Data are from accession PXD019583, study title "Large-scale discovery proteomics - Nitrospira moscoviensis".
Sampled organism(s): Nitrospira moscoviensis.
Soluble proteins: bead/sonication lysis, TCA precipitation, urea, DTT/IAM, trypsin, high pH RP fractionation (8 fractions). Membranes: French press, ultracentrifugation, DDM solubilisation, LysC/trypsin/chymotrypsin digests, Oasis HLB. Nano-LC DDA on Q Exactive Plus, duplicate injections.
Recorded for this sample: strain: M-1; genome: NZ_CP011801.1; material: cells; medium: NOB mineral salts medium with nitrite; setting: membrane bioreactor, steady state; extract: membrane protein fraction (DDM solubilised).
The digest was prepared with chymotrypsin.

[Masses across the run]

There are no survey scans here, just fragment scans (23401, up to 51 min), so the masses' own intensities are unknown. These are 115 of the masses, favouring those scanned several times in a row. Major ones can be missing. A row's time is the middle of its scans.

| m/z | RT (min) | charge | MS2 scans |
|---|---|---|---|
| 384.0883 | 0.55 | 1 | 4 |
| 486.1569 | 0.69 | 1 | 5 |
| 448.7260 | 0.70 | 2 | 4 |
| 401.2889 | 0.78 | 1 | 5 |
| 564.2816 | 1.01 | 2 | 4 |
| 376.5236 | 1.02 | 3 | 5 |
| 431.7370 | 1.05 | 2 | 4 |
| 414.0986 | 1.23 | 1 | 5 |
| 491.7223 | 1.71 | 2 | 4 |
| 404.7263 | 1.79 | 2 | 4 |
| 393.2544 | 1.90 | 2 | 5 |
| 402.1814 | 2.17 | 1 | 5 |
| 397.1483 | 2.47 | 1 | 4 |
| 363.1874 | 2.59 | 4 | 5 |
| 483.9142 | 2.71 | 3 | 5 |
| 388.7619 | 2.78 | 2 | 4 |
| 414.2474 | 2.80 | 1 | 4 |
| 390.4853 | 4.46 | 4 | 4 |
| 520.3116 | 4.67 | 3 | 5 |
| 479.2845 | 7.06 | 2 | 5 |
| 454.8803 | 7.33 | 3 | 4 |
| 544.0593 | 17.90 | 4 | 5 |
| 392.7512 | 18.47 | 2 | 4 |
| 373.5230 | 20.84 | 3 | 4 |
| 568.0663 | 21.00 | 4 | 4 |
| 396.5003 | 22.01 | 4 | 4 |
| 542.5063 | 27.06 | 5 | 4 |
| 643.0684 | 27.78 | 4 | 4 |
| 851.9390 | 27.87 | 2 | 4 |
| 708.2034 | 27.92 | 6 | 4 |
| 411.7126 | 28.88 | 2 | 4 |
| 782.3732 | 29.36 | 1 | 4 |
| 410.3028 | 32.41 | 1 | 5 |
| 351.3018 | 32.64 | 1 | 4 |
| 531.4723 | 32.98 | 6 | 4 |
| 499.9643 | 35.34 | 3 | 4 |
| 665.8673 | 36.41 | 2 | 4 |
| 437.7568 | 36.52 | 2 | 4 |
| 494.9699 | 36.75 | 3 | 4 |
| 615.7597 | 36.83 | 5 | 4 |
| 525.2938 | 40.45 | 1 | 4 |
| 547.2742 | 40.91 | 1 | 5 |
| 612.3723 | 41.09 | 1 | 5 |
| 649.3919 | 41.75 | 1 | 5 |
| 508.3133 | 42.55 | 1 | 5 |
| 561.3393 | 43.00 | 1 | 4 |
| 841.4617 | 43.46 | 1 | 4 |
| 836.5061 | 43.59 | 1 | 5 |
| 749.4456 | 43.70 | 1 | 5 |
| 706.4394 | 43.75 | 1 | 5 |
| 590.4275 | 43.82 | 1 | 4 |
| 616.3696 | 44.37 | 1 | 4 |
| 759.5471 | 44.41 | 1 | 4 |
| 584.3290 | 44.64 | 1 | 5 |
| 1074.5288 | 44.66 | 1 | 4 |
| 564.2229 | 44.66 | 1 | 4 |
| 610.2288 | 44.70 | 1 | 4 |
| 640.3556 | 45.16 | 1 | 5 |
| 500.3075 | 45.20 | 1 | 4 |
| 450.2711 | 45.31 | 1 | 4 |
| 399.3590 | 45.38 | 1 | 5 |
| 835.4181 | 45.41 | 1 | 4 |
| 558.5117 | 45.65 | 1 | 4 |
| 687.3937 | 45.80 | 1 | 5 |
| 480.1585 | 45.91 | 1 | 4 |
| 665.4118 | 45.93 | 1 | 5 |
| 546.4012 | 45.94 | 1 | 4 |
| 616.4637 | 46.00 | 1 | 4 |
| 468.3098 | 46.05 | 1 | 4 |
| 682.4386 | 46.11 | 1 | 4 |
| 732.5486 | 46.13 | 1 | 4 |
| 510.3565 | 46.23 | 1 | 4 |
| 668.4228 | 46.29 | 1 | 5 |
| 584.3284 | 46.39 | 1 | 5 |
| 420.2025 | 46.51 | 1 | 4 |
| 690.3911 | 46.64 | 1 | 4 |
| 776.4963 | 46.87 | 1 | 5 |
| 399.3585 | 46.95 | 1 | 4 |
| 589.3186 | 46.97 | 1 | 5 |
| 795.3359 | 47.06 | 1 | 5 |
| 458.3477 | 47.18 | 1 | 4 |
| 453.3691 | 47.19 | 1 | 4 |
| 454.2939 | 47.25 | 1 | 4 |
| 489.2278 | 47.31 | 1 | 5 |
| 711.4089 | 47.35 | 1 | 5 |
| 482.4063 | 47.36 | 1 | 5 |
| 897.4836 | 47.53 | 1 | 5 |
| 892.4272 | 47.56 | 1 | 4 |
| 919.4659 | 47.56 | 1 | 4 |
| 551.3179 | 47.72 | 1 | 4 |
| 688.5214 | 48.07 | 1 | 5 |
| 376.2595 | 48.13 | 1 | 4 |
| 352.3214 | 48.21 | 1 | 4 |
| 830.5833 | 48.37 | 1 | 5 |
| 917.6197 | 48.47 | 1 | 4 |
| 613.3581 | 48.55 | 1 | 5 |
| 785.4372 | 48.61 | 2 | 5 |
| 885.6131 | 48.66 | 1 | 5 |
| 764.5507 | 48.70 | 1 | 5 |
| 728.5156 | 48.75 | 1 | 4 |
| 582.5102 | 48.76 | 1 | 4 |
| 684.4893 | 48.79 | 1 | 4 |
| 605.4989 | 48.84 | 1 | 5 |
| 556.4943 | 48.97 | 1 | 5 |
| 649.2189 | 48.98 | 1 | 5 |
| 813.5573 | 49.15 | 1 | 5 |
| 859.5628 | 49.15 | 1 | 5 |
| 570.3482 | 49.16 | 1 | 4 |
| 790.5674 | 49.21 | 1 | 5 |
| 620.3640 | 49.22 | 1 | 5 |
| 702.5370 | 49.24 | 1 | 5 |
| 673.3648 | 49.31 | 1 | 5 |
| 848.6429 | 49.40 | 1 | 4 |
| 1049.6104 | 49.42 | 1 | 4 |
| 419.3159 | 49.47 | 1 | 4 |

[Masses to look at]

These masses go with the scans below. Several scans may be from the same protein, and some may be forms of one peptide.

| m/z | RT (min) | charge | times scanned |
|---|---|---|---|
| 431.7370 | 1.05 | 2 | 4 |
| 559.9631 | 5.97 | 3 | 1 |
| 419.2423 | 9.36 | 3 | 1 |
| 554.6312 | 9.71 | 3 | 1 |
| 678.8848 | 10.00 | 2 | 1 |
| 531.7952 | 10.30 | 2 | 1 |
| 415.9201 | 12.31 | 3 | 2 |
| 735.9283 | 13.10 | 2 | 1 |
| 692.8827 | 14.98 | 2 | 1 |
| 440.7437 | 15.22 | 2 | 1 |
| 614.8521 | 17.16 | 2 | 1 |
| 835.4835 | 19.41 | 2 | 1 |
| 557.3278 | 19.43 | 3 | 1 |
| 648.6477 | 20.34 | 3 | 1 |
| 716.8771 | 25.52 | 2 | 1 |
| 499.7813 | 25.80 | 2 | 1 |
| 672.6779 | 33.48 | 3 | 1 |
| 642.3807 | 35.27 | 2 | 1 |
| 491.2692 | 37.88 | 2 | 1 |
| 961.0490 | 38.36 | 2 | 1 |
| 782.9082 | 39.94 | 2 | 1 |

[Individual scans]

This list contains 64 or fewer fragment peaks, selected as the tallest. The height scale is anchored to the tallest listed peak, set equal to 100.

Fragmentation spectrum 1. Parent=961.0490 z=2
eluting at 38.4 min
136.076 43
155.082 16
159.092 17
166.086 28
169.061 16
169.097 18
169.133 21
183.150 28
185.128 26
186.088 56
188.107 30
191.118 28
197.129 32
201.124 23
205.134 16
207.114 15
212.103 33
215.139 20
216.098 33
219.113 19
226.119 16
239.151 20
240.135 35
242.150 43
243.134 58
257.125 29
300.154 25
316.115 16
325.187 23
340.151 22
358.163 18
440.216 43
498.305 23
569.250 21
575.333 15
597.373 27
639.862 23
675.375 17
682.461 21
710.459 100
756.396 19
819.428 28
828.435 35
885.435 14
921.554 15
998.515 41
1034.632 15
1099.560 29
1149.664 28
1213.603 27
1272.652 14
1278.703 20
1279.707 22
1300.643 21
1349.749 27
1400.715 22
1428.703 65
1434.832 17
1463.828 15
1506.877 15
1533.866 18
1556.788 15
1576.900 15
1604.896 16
Assigned peaks:
mz,ion
239.151,b2-NH3
242.150,y2-H2O
243.134,y2-NH3
257.125,internal-AGQ
300.154,y3-NH3
316.115,internal-DEA
325.187,internal-LPN
340.151,internal-LDE-H2O
358.163,internal-LDE
440.216,internal-PNLD
498.305,b4
575.333,b10++
597.373,b5
639.862,b11++
675.375,b12++
682.461,a6
710.459,b6
921.554,b8
1034.632,b9
1149.664,b10
1278.703,b11
1279.707,b11 isotope
1349.749,b12
1533.866,b14
1576.900,a15
1604.896,b15
Peptide call: VRLEVLPNLDEALAAGQL (very high, 99%)
From: Peptidase C14 caspase domain-containing protein (NITMOv2_3180, A0A0K2GFF4)

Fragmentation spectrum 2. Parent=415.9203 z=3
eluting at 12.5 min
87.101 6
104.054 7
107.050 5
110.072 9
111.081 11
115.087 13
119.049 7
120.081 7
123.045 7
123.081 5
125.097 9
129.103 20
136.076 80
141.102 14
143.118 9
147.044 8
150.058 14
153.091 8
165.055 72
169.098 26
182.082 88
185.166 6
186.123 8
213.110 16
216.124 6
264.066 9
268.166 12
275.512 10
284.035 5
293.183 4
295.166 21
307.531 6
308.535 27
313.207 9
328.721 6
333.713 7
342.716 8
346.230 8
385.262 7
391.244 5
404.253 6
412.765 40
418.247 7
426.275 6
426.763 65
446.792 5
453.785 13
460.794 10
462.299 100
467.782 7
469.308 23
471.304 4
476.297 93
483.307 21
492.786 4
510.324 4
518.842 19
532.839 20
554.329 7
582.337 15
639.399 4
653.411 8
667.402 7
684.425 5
Assigned peaks:
mz,ion
136.076,imm. Y
182.082,y1
268.166,internal-VPA
293.183,b5++
295.166,y2
313.207,b2
333.713,b6-H2O++
342.716,b6++
391.244,b7++
418.247,b8-NH3++
426.763,b8++
467.782,b9-NH3++
476.297,b9++
532.839,b10++
667.402,b6-NH3
684.425,b6
Peptide call: RRSGKVPAVLY (very high, 99%)
From: Large ribosomal subunit protein bL25 (rplY, A0A0K2G7Z5)

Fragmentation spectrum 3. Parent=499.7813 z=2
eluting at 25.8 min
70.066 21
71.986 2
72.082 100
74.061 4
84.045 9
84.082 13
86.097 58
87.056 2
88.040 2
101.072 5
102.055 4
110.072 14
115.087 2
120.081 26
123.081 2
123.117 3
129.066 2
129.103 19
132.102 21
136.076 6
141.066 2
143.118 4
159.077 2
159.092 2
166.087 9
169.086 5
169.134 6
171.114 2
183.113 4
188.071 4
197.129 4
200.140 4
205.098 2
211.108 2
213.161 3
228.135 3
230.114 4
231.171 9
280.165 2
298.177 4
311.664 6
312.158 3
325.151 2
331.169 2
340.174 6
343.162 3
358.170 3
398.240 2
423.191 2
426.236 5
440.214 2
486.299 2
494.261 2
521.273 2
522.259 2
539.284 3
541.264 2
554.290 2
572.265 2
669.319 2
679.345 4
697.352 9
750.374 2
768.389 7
Assigned peaks:
mz,ion
70.066,imm. P
72.082,imm. V
74.061,imm. T
84.045,imm. Q-NH3
86.097,imm. L/I
88.040,imm. D
101.072,a1
129.066,internal-GA
132.102,y1
141.066,internal-TG-H2O
143.118,internal-AV-CO
159.077,internal-TG
169.134,internal-PV-CO
171.114,internal-AV
197.129,internal-PV
200.140,a2
211.108,b2-NH3
213.161,y2-H2O
228.135,b2
230.114,internal-TGA
231.171,y2
280.165,internal-PVT-H2O
298.177,internal-PVT
312.158,internal-VDP
325.151,b3-H2O
343.162,b3
423.191,b4-NH3
426.236,internal-PVTGA
440.214,b4
521.273,b5-H2O
522.259,b5-NH3
539.284,b5
679.345,b7-H2O
697.352,b7
750.374,b8-H2O
768.389,b8
Peptide call: QVDPVTGAVL (very high, 99%)
From: Large ribosomal subunit protein bL25 (rplY, A0A0K2G7Z5)

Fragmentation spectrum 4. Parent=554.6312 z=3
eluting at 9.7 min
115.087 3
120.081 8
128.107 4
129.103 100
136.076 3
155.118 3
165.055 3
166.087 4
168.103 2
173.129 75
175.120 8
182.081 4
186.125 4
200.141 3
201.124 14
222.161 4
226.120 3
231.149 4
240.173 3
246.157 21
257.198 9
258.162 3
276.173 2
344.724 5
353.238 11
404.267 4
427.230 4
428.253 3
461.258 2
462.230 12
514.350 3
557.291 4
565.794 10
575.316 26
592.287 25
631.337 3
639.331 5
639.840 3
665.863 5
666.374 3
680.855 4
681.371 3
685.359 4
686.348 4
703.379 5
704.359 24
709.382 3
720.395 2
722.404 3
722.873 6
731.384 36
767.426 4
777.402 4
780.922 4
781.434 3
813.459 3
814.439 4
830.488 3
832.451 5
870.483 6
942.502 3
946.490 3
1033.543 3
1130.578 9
Assigned peaks:
mz,ion
173.129,a2
201.124,b2
592.287,y6
631.337,y12++
680.855,y13++
720.395,y7
722.873,y14-NH3++
731.384,y14++
777.402,y8
780.922,y15++
814.439,b7
942.502,b9
Peptide call: TVTVREQAGKGAARSM (very high, 99%)
From: Large ribosomal subunit protein bL25 (rplY, A0A0K2G7Z5)

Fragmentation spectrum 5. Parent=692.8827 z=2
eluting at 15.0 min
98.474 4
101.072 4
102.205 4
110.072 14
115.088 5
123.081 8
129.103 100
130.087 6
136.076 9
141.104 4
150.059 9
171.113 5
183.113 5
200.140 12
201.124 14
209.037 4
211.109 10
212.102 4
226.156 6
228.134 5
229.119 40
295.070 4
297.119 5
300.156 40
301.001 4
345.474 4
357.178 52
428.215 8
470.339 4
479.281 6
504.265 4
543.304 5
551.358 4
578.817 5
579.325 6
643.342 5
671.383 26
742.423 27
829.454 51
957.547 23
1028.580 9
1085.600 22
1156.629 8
Assigned peaks:
mz,ion
171.113,internal-VA
200.140,internal-AK
201.124,a2
211.109,b2-H2O
212.102,internal-PN
228.134,internal-VAG
229.119,b2
300.156,b3
357.178,b4
428.215,b5
479.281,y9++
543.304,y11++
578.817,y12++
643.342,b7
671.383,y6
742.423,y7
829.454,y8
957.547,y9
1028.580,y10
1085.600,y11
1156.629,y12
Peptide call: (+27.99)-TVAGAKSAPNRTAL (high, 90%)
From: Large ribosomal subunit protein bL25 (rplY, A0A0K2G7Z5)

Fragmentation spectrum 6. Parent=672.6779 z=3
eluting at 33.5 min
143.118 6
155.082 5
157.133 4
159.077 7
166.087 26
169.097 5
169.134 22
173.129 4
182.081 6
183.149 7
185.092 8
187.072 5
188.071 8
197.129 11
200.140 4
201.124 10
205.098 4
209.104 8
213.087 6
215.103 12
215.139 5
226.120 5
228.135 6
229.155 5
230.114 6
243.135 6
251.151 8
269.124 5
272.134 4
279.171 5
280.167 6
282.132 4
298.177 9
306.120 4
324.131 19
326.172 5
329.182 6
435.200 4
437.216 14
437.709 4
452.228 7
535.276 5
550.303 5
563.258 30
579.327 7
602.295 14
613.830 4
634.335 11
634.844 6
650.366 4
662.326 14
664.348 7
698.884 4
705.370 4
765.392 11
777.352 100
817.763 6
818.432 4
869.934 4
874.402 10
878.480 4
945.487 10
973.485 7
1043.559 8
Assigned peaks:
mz,ion
166.087,y1
228.135,internal-GAV
230.114,internal-TGA
272.134,b2
279.171,y2
280.167,internal-PVT-H2O
282.132,b4++
298.177,internal-PVT
324.131,internal-HAD
329.182,internal-VTGA
435.200,b3
437.216,internal-LHAD
437.709,b7++
563.258,b4
602.295,y5
634.335,a5
662.326,b5
777.352,b6
874.402,b7
945.487,a8
973.485,b8
1043.559,y10
Peptide call: RDYQVDPVTGAVLHADLF (very high, 99%)
From: Large ribosomal subunit protein bL25 (rplY, A0A0K2G7Z5)

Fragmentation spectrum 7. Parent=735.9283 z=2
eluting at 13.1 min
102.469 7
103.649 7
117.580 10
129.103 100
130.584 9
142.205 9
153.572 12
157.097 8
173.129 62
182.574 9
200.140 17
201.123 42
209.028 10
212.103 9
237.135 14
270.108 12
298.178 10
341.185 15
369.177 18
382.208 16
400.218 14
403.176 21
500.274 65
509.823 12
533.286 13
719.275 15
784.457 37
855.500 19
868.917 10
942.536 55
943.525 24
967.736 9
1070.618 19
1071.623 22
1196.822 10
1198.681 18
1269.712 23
Assigned peaks:
mz,ion
173.129,a2
201.123,b2
382.208,b5-H2O
400.218,b5
784.457,y7
855.500,y8
942.536,y9
1070.618,y10
1071.623,y10 isotope
1198.681,y12
1269.712,y13
Peptide call: TVAGAKSAPNRTALL picked at isotope +1 (high, 90%)
From: Large ribosomal subunit protein bL25 (rplY, A0A0K2G7Z5)

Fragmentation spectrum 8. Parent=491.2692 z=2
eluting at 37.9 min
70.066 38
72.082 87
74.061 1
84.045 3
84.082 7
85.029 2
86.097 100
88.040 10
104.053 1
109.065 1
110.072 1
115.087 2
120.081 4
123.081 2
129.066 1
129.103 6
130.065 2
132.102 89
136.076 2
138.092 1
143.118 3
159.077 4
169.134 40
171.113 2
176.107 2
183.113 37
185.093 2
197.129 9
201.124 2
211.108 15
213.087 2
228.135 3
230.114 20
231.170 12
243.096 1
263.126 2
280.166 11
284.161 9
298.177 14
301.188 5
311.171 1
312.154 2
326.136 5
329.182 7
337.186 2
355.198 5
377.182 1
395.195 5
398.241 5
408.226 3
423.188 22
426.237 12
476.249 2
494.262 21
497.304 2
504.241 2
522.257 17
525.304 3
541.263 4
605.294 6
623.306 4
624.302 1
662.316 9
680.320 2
Compared with scan 3, this peptide measures about 17.02 Da lighter. Recurring here: that scan's y1 and y2. Shifted by that mass: that scan's b2 to 211.108, b3 to 326.136, b4 to 423.188, b5 to 522.257, b7 to 680.320.
Assigned peaks:
mz,ion
70.066,imm. P
72.082,imm. V
74.061,imm. T
84.045,a1
86.097,imm. L/I
88.040,imm. D
129.066,internal-GA
132.102,y1
143.118,internal-AV-CO
159.077,internal-TG
169.134,internal-PV-CO
171.113,internal-AV
183.113,a2
185.093,internal-DP-CO
197.129,internal-PV
201.124,internal-VT
211.108,b2
213.087,internal-DP
228.135,internal-GAV
230.114,internal-TGA
231.170,y2
280.166,internal-PVT-H2O
298.177,internal-PVT
312.154,internal-VDP
326.136,b3
329.182,internal-VTGA
355.198,internal-PVTG
395.195,a4
423.188,b4
426.237,internal-PVTGA
494.262,a5
504.241,b5-H2O
522.257,b5
525.304,internal-PVTGAV
605.294,b6-H2O
623.306,b6
662.316,b7-H2O
680.320,b7
Peptide call: (-17.03)-QVDPVTGAVL (very high, 99%)
From: Large ribosomal subunit protein bL25 (rplY, A0A0K2G7Z5)

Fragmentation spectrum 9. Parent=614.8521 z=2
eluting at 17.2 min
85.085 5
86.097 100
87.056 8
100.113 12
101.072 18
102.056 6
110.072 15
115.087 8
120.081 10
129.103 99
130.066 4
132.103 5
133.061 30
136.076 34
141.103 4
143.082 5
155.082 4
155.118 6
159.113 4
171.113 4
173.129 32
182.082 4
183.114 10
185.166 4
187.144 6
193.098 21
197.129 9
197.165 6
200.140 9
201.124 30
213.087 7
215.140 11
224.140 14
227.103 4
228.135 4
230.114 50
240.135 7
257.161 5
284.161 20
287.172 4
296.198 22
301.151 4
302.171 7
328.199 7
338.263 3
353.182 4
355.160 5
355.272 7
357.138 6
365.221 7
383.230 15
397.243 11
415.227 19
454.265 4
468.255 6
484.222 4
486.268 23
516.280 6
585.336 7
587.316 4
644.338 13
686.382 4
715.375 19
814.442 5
Assigned peaks:
mz,ion
86.097,imm. L/I
87.056,imm. N
133.061,y1
171.113,internal-VA
173.129,a2
183.114,b2-H2O
187.144,internal-LT-CO
197.129,internal-LT-H2O
200.140,internal-AK
201.124,b2
213.087,y2-NH3
215.140,internal-LT
228.135,internal-VAG
230.114,y2
257.161,internal-GAK
284.161,internal-SLT-H2O
287.172,internal-AKS
296.198,b3-H2O
301.151,y3
302.171,internal-SLT
328.199,internal-AGAK
397.243,b4-H2O
516.280,y5
587.316,y6
644.338,y7
715.375,y8
814.442,y9
Peptide call: ISLTVAGAKSAPN (very high, 98%)
From: Large ribosomal subunit protein bL25 (rplY, A0A0K2G7Z5)

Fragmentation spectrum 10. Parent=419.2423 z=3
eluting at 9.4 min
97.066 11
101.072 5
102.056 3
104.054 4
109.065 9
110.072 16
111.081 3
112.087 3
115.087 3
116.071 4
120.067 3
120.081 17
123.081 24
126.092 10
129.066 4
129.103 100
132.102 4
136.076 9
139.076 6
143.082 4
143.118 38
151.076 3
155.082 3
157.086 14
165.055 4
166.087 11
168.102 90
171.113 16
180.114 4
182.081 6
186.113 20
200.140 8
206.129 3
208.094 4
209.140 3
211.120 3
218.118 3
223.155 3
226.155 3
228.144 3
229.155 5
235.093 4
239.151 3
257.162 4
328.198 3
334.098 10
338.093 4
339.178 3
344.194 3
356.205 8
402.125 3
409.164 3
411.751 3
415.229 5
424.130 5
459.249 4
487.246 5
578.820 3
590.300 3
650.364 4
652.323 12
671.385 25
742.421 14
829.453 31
Against scan 5, the neutral mass is about 129.05 Da lighter. The peaks in common include scan 5's y6, y7, y8 and y12++. Moved by the same mass: scan 5's b3 to 171.113 (b2 here).
Assigned peaks:
mz,ion
112.087,imm. R-NH3
132.102,y1
143.118,a2
171.113,b2
200.140,a3
257.162,internal-GAK
328.198,internal-AGAK
344.194,internal-GAKS
415.229,y8++
578.820,y12++
671.385,y6
742.421,y7
829.453,y8
Peptide call: VAGAKSAPNRTAL (very high, 99%)
From: Large ribosomal subunit protein bL25 (rplY, A0A0K2G7Z5)

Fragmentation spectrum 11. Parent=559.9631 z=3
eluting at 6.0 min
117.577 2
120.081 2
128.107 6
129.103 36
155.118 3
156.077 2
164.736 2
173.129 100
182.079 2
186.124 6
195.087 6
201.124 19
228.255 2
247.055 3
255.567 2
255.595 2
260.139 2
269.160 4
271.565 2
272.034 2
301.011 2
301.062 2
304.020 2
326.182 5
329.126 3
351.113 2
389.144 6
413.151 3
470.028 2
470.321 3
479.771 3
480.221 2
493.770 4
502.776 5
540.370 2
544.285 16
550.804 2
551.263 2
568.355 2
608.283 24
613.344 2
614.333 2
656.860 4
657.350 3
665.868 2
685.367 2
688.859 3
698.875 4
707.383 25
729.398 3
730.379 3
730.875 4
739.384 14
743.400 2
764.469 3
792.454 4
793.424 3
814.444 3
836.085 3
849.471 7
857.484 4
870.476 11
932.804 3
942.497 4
Compared with scan 4, this peptide measures about 16.00 Da heavier. Recurring here: scan 4's b2, b7 and b9. Moved by the same mass, divided by the ion's charge: that scan's y6 to 608.283, y13++ to 688.859, y14++ to 739.384.
Assigned peaks:
mz,ion
173.129,a2
186.124,internal-GK
201.124,b2
480.221,y4
544.285,y6-CH4SO
551.263,y5
608.283,y6
656.860,y13-CH4SO++
688.859,y13++
707.383,y14-CH4SO++
729.398,y8-CH4SO
730.379,y14-H2O++
730.875,y14-NH3++
739.384,y14++
814.444,b7
942.497,b9
Peptide call: TVTVREQAGKGAARSM(+15.99) (high, 90%)
From: Large ribosomal subunit protein bL25 (rplY, A0A0K2G7Z5)

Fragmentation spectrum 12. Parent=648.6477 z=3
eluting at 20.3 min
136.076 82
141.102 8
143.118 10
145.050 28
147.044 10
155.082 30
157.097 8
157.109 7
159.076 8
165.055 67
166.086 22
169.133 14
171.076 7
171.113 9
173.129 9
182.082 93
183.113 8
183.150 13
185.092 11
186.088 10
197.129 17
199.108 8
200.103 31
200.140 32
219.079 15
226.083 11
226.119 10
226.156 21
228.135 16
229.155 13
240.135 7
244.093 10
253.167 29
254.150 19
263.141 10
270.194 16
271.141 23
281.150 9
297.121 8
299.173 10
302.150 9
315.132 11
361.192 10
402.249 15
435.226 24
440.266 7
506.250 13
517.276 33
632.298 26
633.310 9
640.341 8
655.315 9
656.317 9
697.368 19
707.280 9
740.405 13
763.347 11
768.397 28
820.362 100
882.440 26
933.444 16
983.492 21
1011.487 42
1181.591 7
Assigned peaks:
mz,ion
186.088,internal-GGA
226.083,internal-EGG-H2O
228.135,y2-H2O
244.093,internal-EGG
253.167,b2-NH3
270.194,b2
297.121,internal-ANE-H2O
315.132,internal-ANE
402.249,y3
506.250,b10++
517.276,y4
632.298,y5
640.341,b6
697.368,b7
740.405,a8
763.347,y6
768.397,b8
820.362,y7
882.440,b9
933.444,y8
983.492,a10
1011.487,b10
1181.591,b12
Peptide call: LRPSEGGANELGMDDRNL (very high, 99%)
From: Uncharacterized protein (NITMOv2_2883, A0A0K2GEK4)

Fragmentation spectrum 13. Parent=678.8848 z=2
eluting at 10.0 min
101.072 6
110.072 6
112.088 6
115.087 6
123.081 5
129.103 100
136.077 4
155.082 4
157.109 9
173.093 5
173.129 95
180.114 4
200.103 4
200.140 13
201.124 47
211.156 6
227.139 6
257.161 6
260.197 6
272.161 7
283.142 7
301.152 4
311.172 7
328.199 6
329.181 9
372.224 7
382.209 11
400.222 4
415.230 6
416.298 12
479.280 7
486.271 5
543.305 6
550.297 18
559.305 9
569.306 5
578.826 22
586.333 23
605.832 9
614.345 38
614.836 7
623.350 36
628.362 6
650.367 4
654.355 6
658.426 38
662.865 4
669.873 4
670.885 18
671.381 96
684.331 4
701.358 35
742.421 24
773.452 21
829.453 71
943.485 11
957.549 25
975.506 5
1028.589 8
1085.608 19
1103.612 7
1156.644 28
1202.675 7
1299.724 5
Relative to scan 5, this peptide measures about 28.00 Da lighter. The peaks in common include scan 5's y8, y9, y9++, y10, y11, y11++, y12 and y12++. Shifted by that mass: that scan's b2 to 201.124, b3 to 272.161, b4 to 329.181, b5 to 400.222.
Assigned peaks:
mz,ion
112.088,imm. R-NH3
155.082,internal-TA-H2O
173.093,internal-TA
173.129,a2
200.103,internal-AGA
200.140,internal-AK
201.124,b2
257.161,internal-GAK
272.161,b3
283.142,internal-APN
311.172,b4-H2O
328.199,internal-AGAK
329.181,b4
372.224,a5
382.209,b5-H2O
400.222,b5
415.230,y8++
479.280,y9++
543.305,y11++
569.306,b12-NH3++
578.826,y12++
628.362,y13++
654.355,y6-NH3
669.873,p-H2O++
671.381,y6
742.421,y7
829.453,y8
957.549,y9
1028.589,y10
1085.608,y11
1156.644,y12
Peptide call: TVAGAKSAPNRTAL (very high, 99%)
From: Large ribosomal subunit protein bL25 (rplY, A0A0K2G7Z5)

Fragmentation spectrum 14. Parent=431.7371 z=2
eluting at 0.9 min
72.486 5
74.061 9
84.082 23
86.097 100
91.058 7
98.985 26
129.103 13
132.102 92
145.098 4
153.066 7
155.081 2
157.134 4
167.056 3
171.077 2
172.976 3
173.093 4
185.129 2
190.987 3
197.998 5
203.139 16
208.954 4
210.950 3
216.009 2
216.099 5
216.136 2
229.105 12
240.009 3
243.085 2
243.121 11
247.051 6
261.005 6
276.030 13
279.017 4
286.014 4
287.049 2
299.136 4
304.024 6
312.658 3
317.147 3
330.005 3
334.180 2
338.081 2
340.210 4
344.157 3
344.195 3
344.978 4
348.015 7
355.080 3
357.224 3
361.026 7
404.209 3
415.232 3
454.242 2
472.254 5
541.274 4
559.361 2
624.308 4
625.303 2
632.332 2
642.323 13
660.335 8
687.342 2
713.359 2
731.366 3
Assigned peaks:
mz,ion
74.061,imm. T
84.082,imm. K-NH3
86.097,imm. L/I
132.102,y1
145.098,internal-TA-CO
155.081,internal-TA-H2O
173.093,internal-TA
185.129,y2-H2O
203.139,y2
216.099,internal-SQ
216.136,b2
317.147,internal-AGST
344.157,internal-SQAG
344.195,b3
415.232,b4
454.242,b5-H2O
472.254,b5
541.274,b6-H2O
642.323,b7-H2O
660.335,b7
713.359,b8-H2O
731.366,b8
Peptide call: KSQAGSTAL (very high, 99%)
From: Large ribosomal subunit protein bL25 (rplY, A0A0K2G7Z5)

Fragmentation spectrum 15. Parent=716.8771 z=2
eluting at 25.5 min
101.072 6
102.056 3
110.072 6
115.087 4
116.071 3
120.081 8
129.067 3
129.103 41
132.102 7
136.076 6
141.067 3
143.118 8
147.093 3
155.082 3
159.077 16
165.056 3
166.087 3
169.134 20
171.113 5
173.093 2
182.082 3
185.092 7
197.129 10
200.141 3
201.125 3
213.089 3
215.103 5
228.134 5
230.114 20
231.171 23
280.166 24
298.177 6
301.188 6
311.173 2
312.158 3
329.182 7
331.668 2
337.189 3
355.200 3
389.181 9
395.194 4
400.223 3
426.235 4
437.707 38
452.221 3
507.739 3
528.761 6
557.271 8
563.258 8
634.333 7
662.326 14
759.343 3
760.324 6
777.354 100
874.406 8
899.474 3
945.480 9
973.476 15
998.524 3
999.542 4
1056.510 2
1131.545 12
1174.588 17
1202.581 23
Against scan 3, the neutral mass is about 434.19 Da heavier. Shared peaks include scan 3's y1 and y2. Shifted by that mass: scan 3's b2 to 662.326 (b5 here), b3 to 777.354 (b6 here), b4 to 874.406 (b7 here), b5 to 973.476 (b8 here), b7 to 1131.545 (b10 here).
Assigned peaks:
mz,ion
101.072,imm. Q
129.067,internal-GA
132.102,y1
136.076,imm. Y
141.067,internal-TG-H2O
143.118,internal-AV-CO
159.077,internal-TG
169.134,internal-PV-CO
171.113,internal-AV
185.092,internal-DP-CO
197.129,internal-PV
200.141,internal-QV-CO
201.125,internal-VT
213.089,internal-DP
215.103,internal-VD
228.134,internal-QV
230.114,internal-TGA
231.171,y2
280.166,internal-PVT-H2O
298.177,internal-PVT
312.158,internal-VDP
329.182,internal-VTGA
355.200,internal-PVTG
389.181,b6++
426.235,internal-PVTGA
437.707,b7++
528.761,b9-H2O++
557.271,b10-H2O++
563.258,b4
634.333,a5
662.326,b5
759.343,b6-H2O
760.324,b6-NH3
777.354,b6
874.406,b7
945.480,a8
973.476,b8
1056.510,b9-H2O
1131.545,b10
1174.588,a11
1202.581,b11
Peptide call: RDYQVDPVTGAVL (very high, 99%)
From: Large ribosomal subunit protein bL25 (rplY, A0A0K2G7Z5)

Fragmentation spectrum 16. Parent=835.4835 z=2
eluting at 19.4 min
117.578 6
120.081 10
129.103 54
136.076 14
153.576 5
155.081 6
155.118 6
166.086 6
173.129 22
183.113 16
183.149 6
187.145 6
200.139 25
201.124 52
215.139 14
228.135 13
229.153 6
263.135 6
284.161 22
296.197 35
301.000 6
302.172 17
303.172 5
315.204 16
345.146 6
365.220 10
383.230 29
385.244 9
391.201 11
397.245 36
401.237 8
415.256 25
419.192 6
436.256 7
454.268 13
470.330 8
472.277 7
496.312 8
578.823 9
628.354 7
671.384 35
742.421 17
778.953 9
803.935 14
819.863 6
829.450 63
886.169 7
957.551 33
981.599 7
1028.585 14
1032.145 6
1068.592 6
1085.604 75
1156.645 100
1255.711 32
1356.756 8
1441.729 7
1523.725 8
Relative to scan 13, this peptide measures about 313.20 Da heavier. Shared peaks include that scan's y7, y8, y9, y10, y11, y12, y12++ and y13++.
Assigned peaks:
mz,ion
173.129,a2
183.113,b2-H2O
187.145,internal-LT-CO
200.139,internal-AK
201.124,b2
215.139,internal-LT
228.135,internal-VAG
284.161,internal-SLT-H2O
296.197,b3-H2O
302.172,internal-SLT
385.244,internal-LTVA
397.245,b4-H2O
401.237,internal-SLTV
415.256,b4
496.312,b5-H2O
578.823,y12++
628.354,y13++
671.384,y6
742.421,y7
778.953,y16++
829.450,y8
957.551,y9
1028.585,y10
1068.592,y11-NH3
1085.604,y11
1156.645,y12
1255.711,y13
1356.756,y14
Peptide call: ISLTVAGAKSAPNRTAL (very high, 99%)
From: Large ribosomal subunit protein bL25 (rplY, A0A0K2G7Z5)

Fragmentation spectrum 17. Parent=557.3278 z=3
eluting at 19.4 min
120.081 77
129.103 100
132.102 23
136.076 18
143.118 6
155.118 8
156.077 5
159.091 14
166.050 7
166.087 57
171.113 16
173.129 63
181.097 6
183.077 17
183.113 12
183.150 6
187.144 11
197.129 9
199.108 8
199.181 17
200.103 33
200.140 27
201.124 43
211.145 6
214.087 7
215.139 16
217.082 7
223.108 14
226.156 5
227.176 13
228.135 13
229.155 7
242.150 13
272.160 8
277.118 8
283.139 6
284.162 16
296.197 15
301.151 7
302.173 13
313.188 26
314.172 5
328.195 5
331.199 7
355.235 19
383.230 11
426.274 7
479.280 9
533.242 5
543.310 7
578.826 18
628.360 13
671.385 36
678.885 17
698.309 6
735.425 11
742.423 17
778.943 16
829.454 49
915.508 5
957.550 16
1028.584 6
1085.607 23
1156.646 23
Same neutral mass as scan 16, at another charge and at about the same time. Shared peaks include scan 16's y8, y9, y10, y11, y12, y12++, y13++ and y16++.
Assigned peaks:
mz,ion
132.102,y1
173.129,a2
183.113,b2-H2O
200.103,internal-AGA
201.124,b2
228.135,internal-VAG
272.160,internal-TVA
283.139,internal-APN
284.162,internal-SLT-H2O
296.197,b3-H2O
302.173,internal-SLT
479.280,y9++
543.310,y11++
578.826,y12++
628.360,y13++
671.385,y6
678.885,y14++
735.425,y15++
742.423,y7
778.943,y16++
829.454,y8
957.550,y9
1028.584,y10
1085.607,y11
1156.646,y12
Peptide call: ISLTVAGAKSAPNRTAL (very high, 99%)
From: Large ribosomal subunit protein bL25 (rplY, A0A0K2G7Z5)

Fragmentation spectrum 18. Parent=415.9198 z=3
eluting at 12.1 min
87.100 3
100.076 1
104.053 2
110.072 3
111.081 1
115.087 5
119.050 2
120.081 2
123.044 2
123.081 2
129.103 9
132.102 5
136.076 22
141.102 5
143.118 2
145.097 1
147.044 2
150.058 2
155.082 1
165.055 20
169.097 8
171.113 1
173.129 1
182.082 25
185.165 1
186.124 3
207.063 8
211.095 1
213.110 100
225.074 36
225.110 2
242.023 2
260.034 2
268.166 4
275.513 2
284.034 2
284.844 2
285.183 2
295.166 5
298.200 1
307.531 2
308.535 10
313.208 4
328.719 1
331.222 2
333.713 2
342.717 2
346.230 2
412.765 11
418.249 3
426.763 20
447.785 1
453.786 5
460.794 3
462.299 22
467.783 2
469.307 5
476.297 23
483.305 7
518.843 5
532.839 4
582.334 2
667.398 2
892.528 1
The same precursor as scan 2 and at about the same time. Shared peaks include that scan's b2, b6++, b8++, b9++, b10++, y1 and y2.
Assigned peaks:
mz,ion
136.076,imm. Y
182.082,y1
268.166,internal-VPA
295.166,y2
313.208,b2
333.713,b6-H2O++
342.717,b6++
418.249,b8-NH3++
426.763,b8++
467.783,b9-NH3++
476.297,b9++
532.839,b10++
667.398,b6-NH3
Peptide call: RRSGKVPAVLY (very high, 99%)
From: Large ribosomal subunit protein bL25 (rplY, A0A0K2G7Z5)

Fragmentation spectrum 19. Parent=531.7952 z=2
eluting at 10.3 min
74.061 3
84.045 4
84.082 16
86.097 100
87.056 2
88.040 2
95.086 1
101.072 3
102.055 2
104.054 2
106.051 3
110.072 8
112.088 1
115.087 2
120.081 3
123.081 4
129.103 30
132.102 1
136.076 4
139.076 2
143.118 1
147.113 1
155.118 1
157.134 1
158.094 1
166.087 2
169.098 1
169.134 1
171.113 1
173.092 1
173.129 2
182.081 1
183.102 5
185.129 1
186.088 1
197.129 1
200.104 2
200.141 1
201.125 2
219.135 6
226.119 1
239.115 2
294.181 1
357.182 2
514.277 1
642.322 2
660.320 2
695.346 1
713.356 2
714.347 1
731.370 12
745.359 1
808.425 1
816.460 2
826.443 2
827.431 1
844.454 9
Assigned peaks:
mz,ion
74.061,imm. T
84.045,imm. Q-NH3
84.082,imm. K-NH3
86.097,imm. L/I
88.040,y1-H2O
101.072,imm. Q
106.051,y1
157.134,internal-AL-CO
173.092,internal-TA
185.129,internal-AL
200.104,internal-QA
201.125,y2-H2O
219.135,y2
357.182,b8-H2O++
642.322,b7-H2O
713.356,b8-H2O
714.347,b8-NH3
731.370,b8
816.460,a9
826.443,b9-H2O
827.431,b9-NH3
844.454,b9
Peptide call: KSQAGSTALIS (high, 90%)
From: Large ribosomal subunit protein bL25 (rplY, A0A0K2G7Z5)

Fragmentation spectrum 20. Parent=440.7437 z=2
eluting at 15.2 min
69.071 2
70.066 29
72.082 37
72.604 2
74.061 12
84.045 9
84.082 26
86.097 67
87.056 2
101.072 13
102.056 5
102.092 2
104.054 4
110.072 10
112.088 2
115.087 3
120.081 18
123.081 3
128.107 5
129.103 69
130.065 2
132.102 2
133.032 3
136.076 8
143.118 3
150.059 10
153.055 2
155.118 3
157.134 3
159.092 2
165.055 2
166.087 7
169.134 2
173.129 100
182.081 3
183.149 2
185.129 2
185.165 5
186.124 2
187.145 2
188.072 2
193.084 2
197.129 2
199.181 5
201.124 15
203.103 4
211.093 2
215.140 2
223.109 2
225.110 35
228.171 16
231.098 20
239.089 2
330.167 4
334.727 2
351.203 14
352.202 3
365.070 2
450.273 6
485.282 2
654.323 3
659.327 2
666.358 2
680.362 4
Assigned peaks:
mz,ion
72.082,imm. V
74.061,a1
84.045,imm. E-H2O
84.082,imm. K-NH3
102.056,imm. E
120.081,imm. F
166.087,y1
173.129,a2
201.124,b2
223.109,y2
330.167,internal-VTE
351.203,y3
450.273,y4
680.362,y6
Peptide call: TVTEVKGF (moderate, 70%)
From: Nitrogen regulatory protein PII (glnB, A0A0K2G9Q0), if the peptide is right

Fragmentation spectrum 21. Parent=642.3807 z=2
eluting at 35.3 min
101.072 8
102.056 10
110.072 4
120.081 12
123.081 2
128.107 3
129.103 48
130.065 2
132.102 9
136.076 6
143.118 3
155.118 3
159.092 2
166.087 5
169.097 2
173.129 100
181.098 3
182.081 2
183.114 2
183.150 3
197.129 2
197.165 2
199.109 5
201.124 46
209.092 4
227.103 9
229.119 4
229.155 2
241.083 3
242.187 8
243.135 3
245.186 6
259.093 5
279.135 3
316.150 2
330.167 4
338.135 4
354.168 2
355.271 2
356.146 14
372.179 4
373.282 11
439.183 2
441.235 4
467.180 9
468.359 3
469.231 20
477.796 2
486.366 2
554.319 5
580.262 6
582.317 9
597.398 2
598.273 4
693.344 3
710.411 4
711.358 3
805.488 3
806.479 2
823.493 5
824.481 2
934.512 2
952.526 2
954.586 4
Assigned peaks:
mz,ion
102.056,imm. E
132.102,y1
173.129,a2
183.114,b2-H2O
201.124,b2
245.186,y2
330.167,b3
338.135,internal-EPE-H2O
354.168,internal-EEL-H2O
355.271,y3-H2O
356.146,internal-EPE
372.179,internal-EEL
373.282,y3
469.231,internal-PEEL
477.796,y8++
486.366,y4
582.317,internal-PEELI
710.411,internal-PEELIK
954.586,y8
Peptide call: TVEPEELIKIL (very high, 99%)
From: Large ribosomal subunit protein bL25 (rplY, A0A0K2G7Z5)

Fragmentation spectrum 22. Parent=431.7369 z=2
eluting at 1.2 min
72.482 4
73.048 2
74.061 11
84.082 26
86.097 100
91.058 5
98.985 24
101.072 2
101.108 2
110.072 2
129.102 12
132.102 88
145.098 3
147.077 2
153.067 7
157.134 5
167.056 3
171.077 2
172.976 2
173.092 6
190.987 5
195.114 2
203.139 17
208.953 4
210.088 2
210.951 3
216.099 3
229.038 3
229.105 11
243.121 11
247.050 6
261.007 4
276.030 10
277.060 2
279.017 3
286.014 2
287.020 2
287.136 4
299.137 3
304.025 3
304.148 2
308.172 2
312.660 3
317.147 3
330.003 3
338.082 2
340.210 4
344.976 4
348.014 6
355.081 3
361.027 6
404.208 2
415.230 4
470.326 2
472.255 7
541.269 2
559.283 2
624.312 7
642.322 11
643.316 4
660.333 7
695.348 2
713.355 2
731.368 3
Same precursor as scan 14 and at about the same time. The peaks in common include that scan's b4, b5, b7, b8, y1 and y2.
Assigned peaks:
mz,ion
74.061,imm. T
84.082,imm. K-NH3
86.097,imm. L/I
101.072,imm. Q
101.108,a1
132.102,y1
145.098,internal-TA-CO
173.092,internal-TA
203.139,y2
216.099,internal-SQ
287.136,internal-SQA
317.147,internal-AGST
415.230,b4
472.255,b5
541.269,b6-H2O
559.283,b6
642.322,b7-H2O
660.333,b7
713.355,b8-H2O
731.368,b8
Peptide call: KSQAGSTAL (very high, 99%)
From: Large ribosomal subunit protein bL25 (rplY, A0A0K2G7Z5)

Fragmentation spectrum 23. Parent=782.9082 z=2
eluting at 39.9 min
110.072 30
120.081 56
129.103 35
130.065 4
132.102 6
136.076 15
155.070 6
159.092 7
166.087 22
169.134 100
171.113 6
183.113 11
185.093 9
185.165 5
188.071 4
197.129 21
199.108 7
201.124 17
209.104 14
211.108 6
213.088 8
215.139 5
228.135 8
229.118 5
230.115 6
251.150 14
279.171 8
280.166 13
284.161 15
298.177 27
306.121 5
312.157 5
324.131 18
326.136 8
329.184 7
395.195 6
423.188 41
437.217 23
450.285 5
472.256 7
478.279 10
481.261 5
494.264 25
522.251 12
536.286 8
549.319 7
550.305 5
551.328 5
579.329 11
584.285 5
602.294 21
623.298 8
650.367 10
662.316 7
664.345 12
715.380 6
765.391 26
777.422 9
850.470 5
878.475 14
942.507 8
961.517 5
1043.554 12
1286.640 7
Against scan 8, the neutral mass is about 583.28 Da heavier. Shared peaks include scan 8's b2, b3 and b4. Shifted by that mass: scan 8's y1 to 715.380 (y6 here).
Assigned peaks:
mz,ion
110.072,imm. H
120.081,imm. F
166.087,y1
183.113,a2
211.108,b2
228.135,internal-GAV
230.115,internal-TGA
279.171,y2
280.166,internal-PVT-H2O
298.177,internal-PVT
312.157,internal-VDP
324.131,internal-HAD
326.136,b3
329.184,internal-VTGA
395.195,a4
423.188,b4
437.217,internal-LHAD
584.285,y5-H2O
602.294,y5
662.316,b7-H2O
715.380,y6
942.507,y9
1043.554,y10
1286.640,b13
Peptide call: (-17.03)-QVDPVTGAVLHADLF (very high, 99%)
From: Large ribosomal subunit protein bL25 (rplY, A0A0K2G7Z5)

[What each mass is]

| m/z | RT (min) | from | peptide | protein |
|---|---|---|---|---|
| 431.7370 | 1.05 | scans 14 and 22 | KSQAGSTAL | rplY |
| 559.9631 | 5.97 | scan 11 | TVTVREQAGKGAARSM(+15.99) | rplY |
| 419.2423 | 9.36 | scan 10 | VAGAKSAPNRTAL | rplY |
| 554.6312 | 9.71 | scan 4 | TVTVREQAGKGAARSM | rplY |
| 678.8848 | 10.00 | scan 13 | TVAGAKSAPNRTAL | rplY |
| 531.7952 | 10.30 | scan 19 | KSQAGSTALIS | rplY |
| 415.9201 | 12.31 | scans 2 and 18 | RRSGKVPAVLY | rplY |
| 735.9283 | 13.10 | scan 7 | TVAGAKSAPNRTALL picked at isotope +1 | rplY |
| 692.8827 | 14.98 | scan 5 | (+27.99)-TVAGAKSAPNRTAL | rplY |
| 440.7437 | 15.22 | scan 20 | TVTEVKGF (uncertain) | glnB, if the peptide is right |
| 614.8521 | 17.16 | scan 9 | ISLTVAGAKSAPN | rplY |
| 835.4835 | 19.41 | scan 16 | ISLTVAGAKSAPNRTAL | rplY |
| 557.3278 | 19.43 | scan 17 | ISLTVAGAKSAPNRTAL | rplY |
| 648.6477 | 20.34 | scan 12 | LRPSEGGANELGMDDRNL | Uncharacterized protein (A0A0K2GEK4) |
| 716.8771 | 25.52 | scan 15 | RDYQVDPVTGAVL | rplY |
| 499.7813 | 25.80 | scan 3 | QVDPVTGAVL | rplY |
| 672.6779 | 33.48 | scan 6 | RDYQVDPVTGAVLHADLF | rplY |
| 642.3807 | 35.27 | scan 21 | TVEPEELIKIL | rplY |
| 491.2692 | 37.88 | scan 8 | (-17.03)-QVDPVTGAVL | rplY |
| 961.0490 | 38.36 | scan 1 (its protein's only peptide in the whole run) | VRLEVLPNLDEALAAGQL | Peptidase C14 caspase domain-containing protein (A0A0K2GFF4) (rests on one peptide) |
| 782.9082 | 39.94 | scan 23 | (-17.03)-QVDPVTGAVLHADLF | rplY |

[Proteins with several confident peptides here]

- Scans 2, 3, 4, 5, 6, 7, 8, 9, 10, 11, 13, 14, 15, 16, 17, 18, 19, 21, 22 and 23: 14 peptides of Large ribosomal subunit protein bL25 (rplY, A0A0K2G7Z5). These scans cover residues 6-32 and 41-96 of its 260 residues.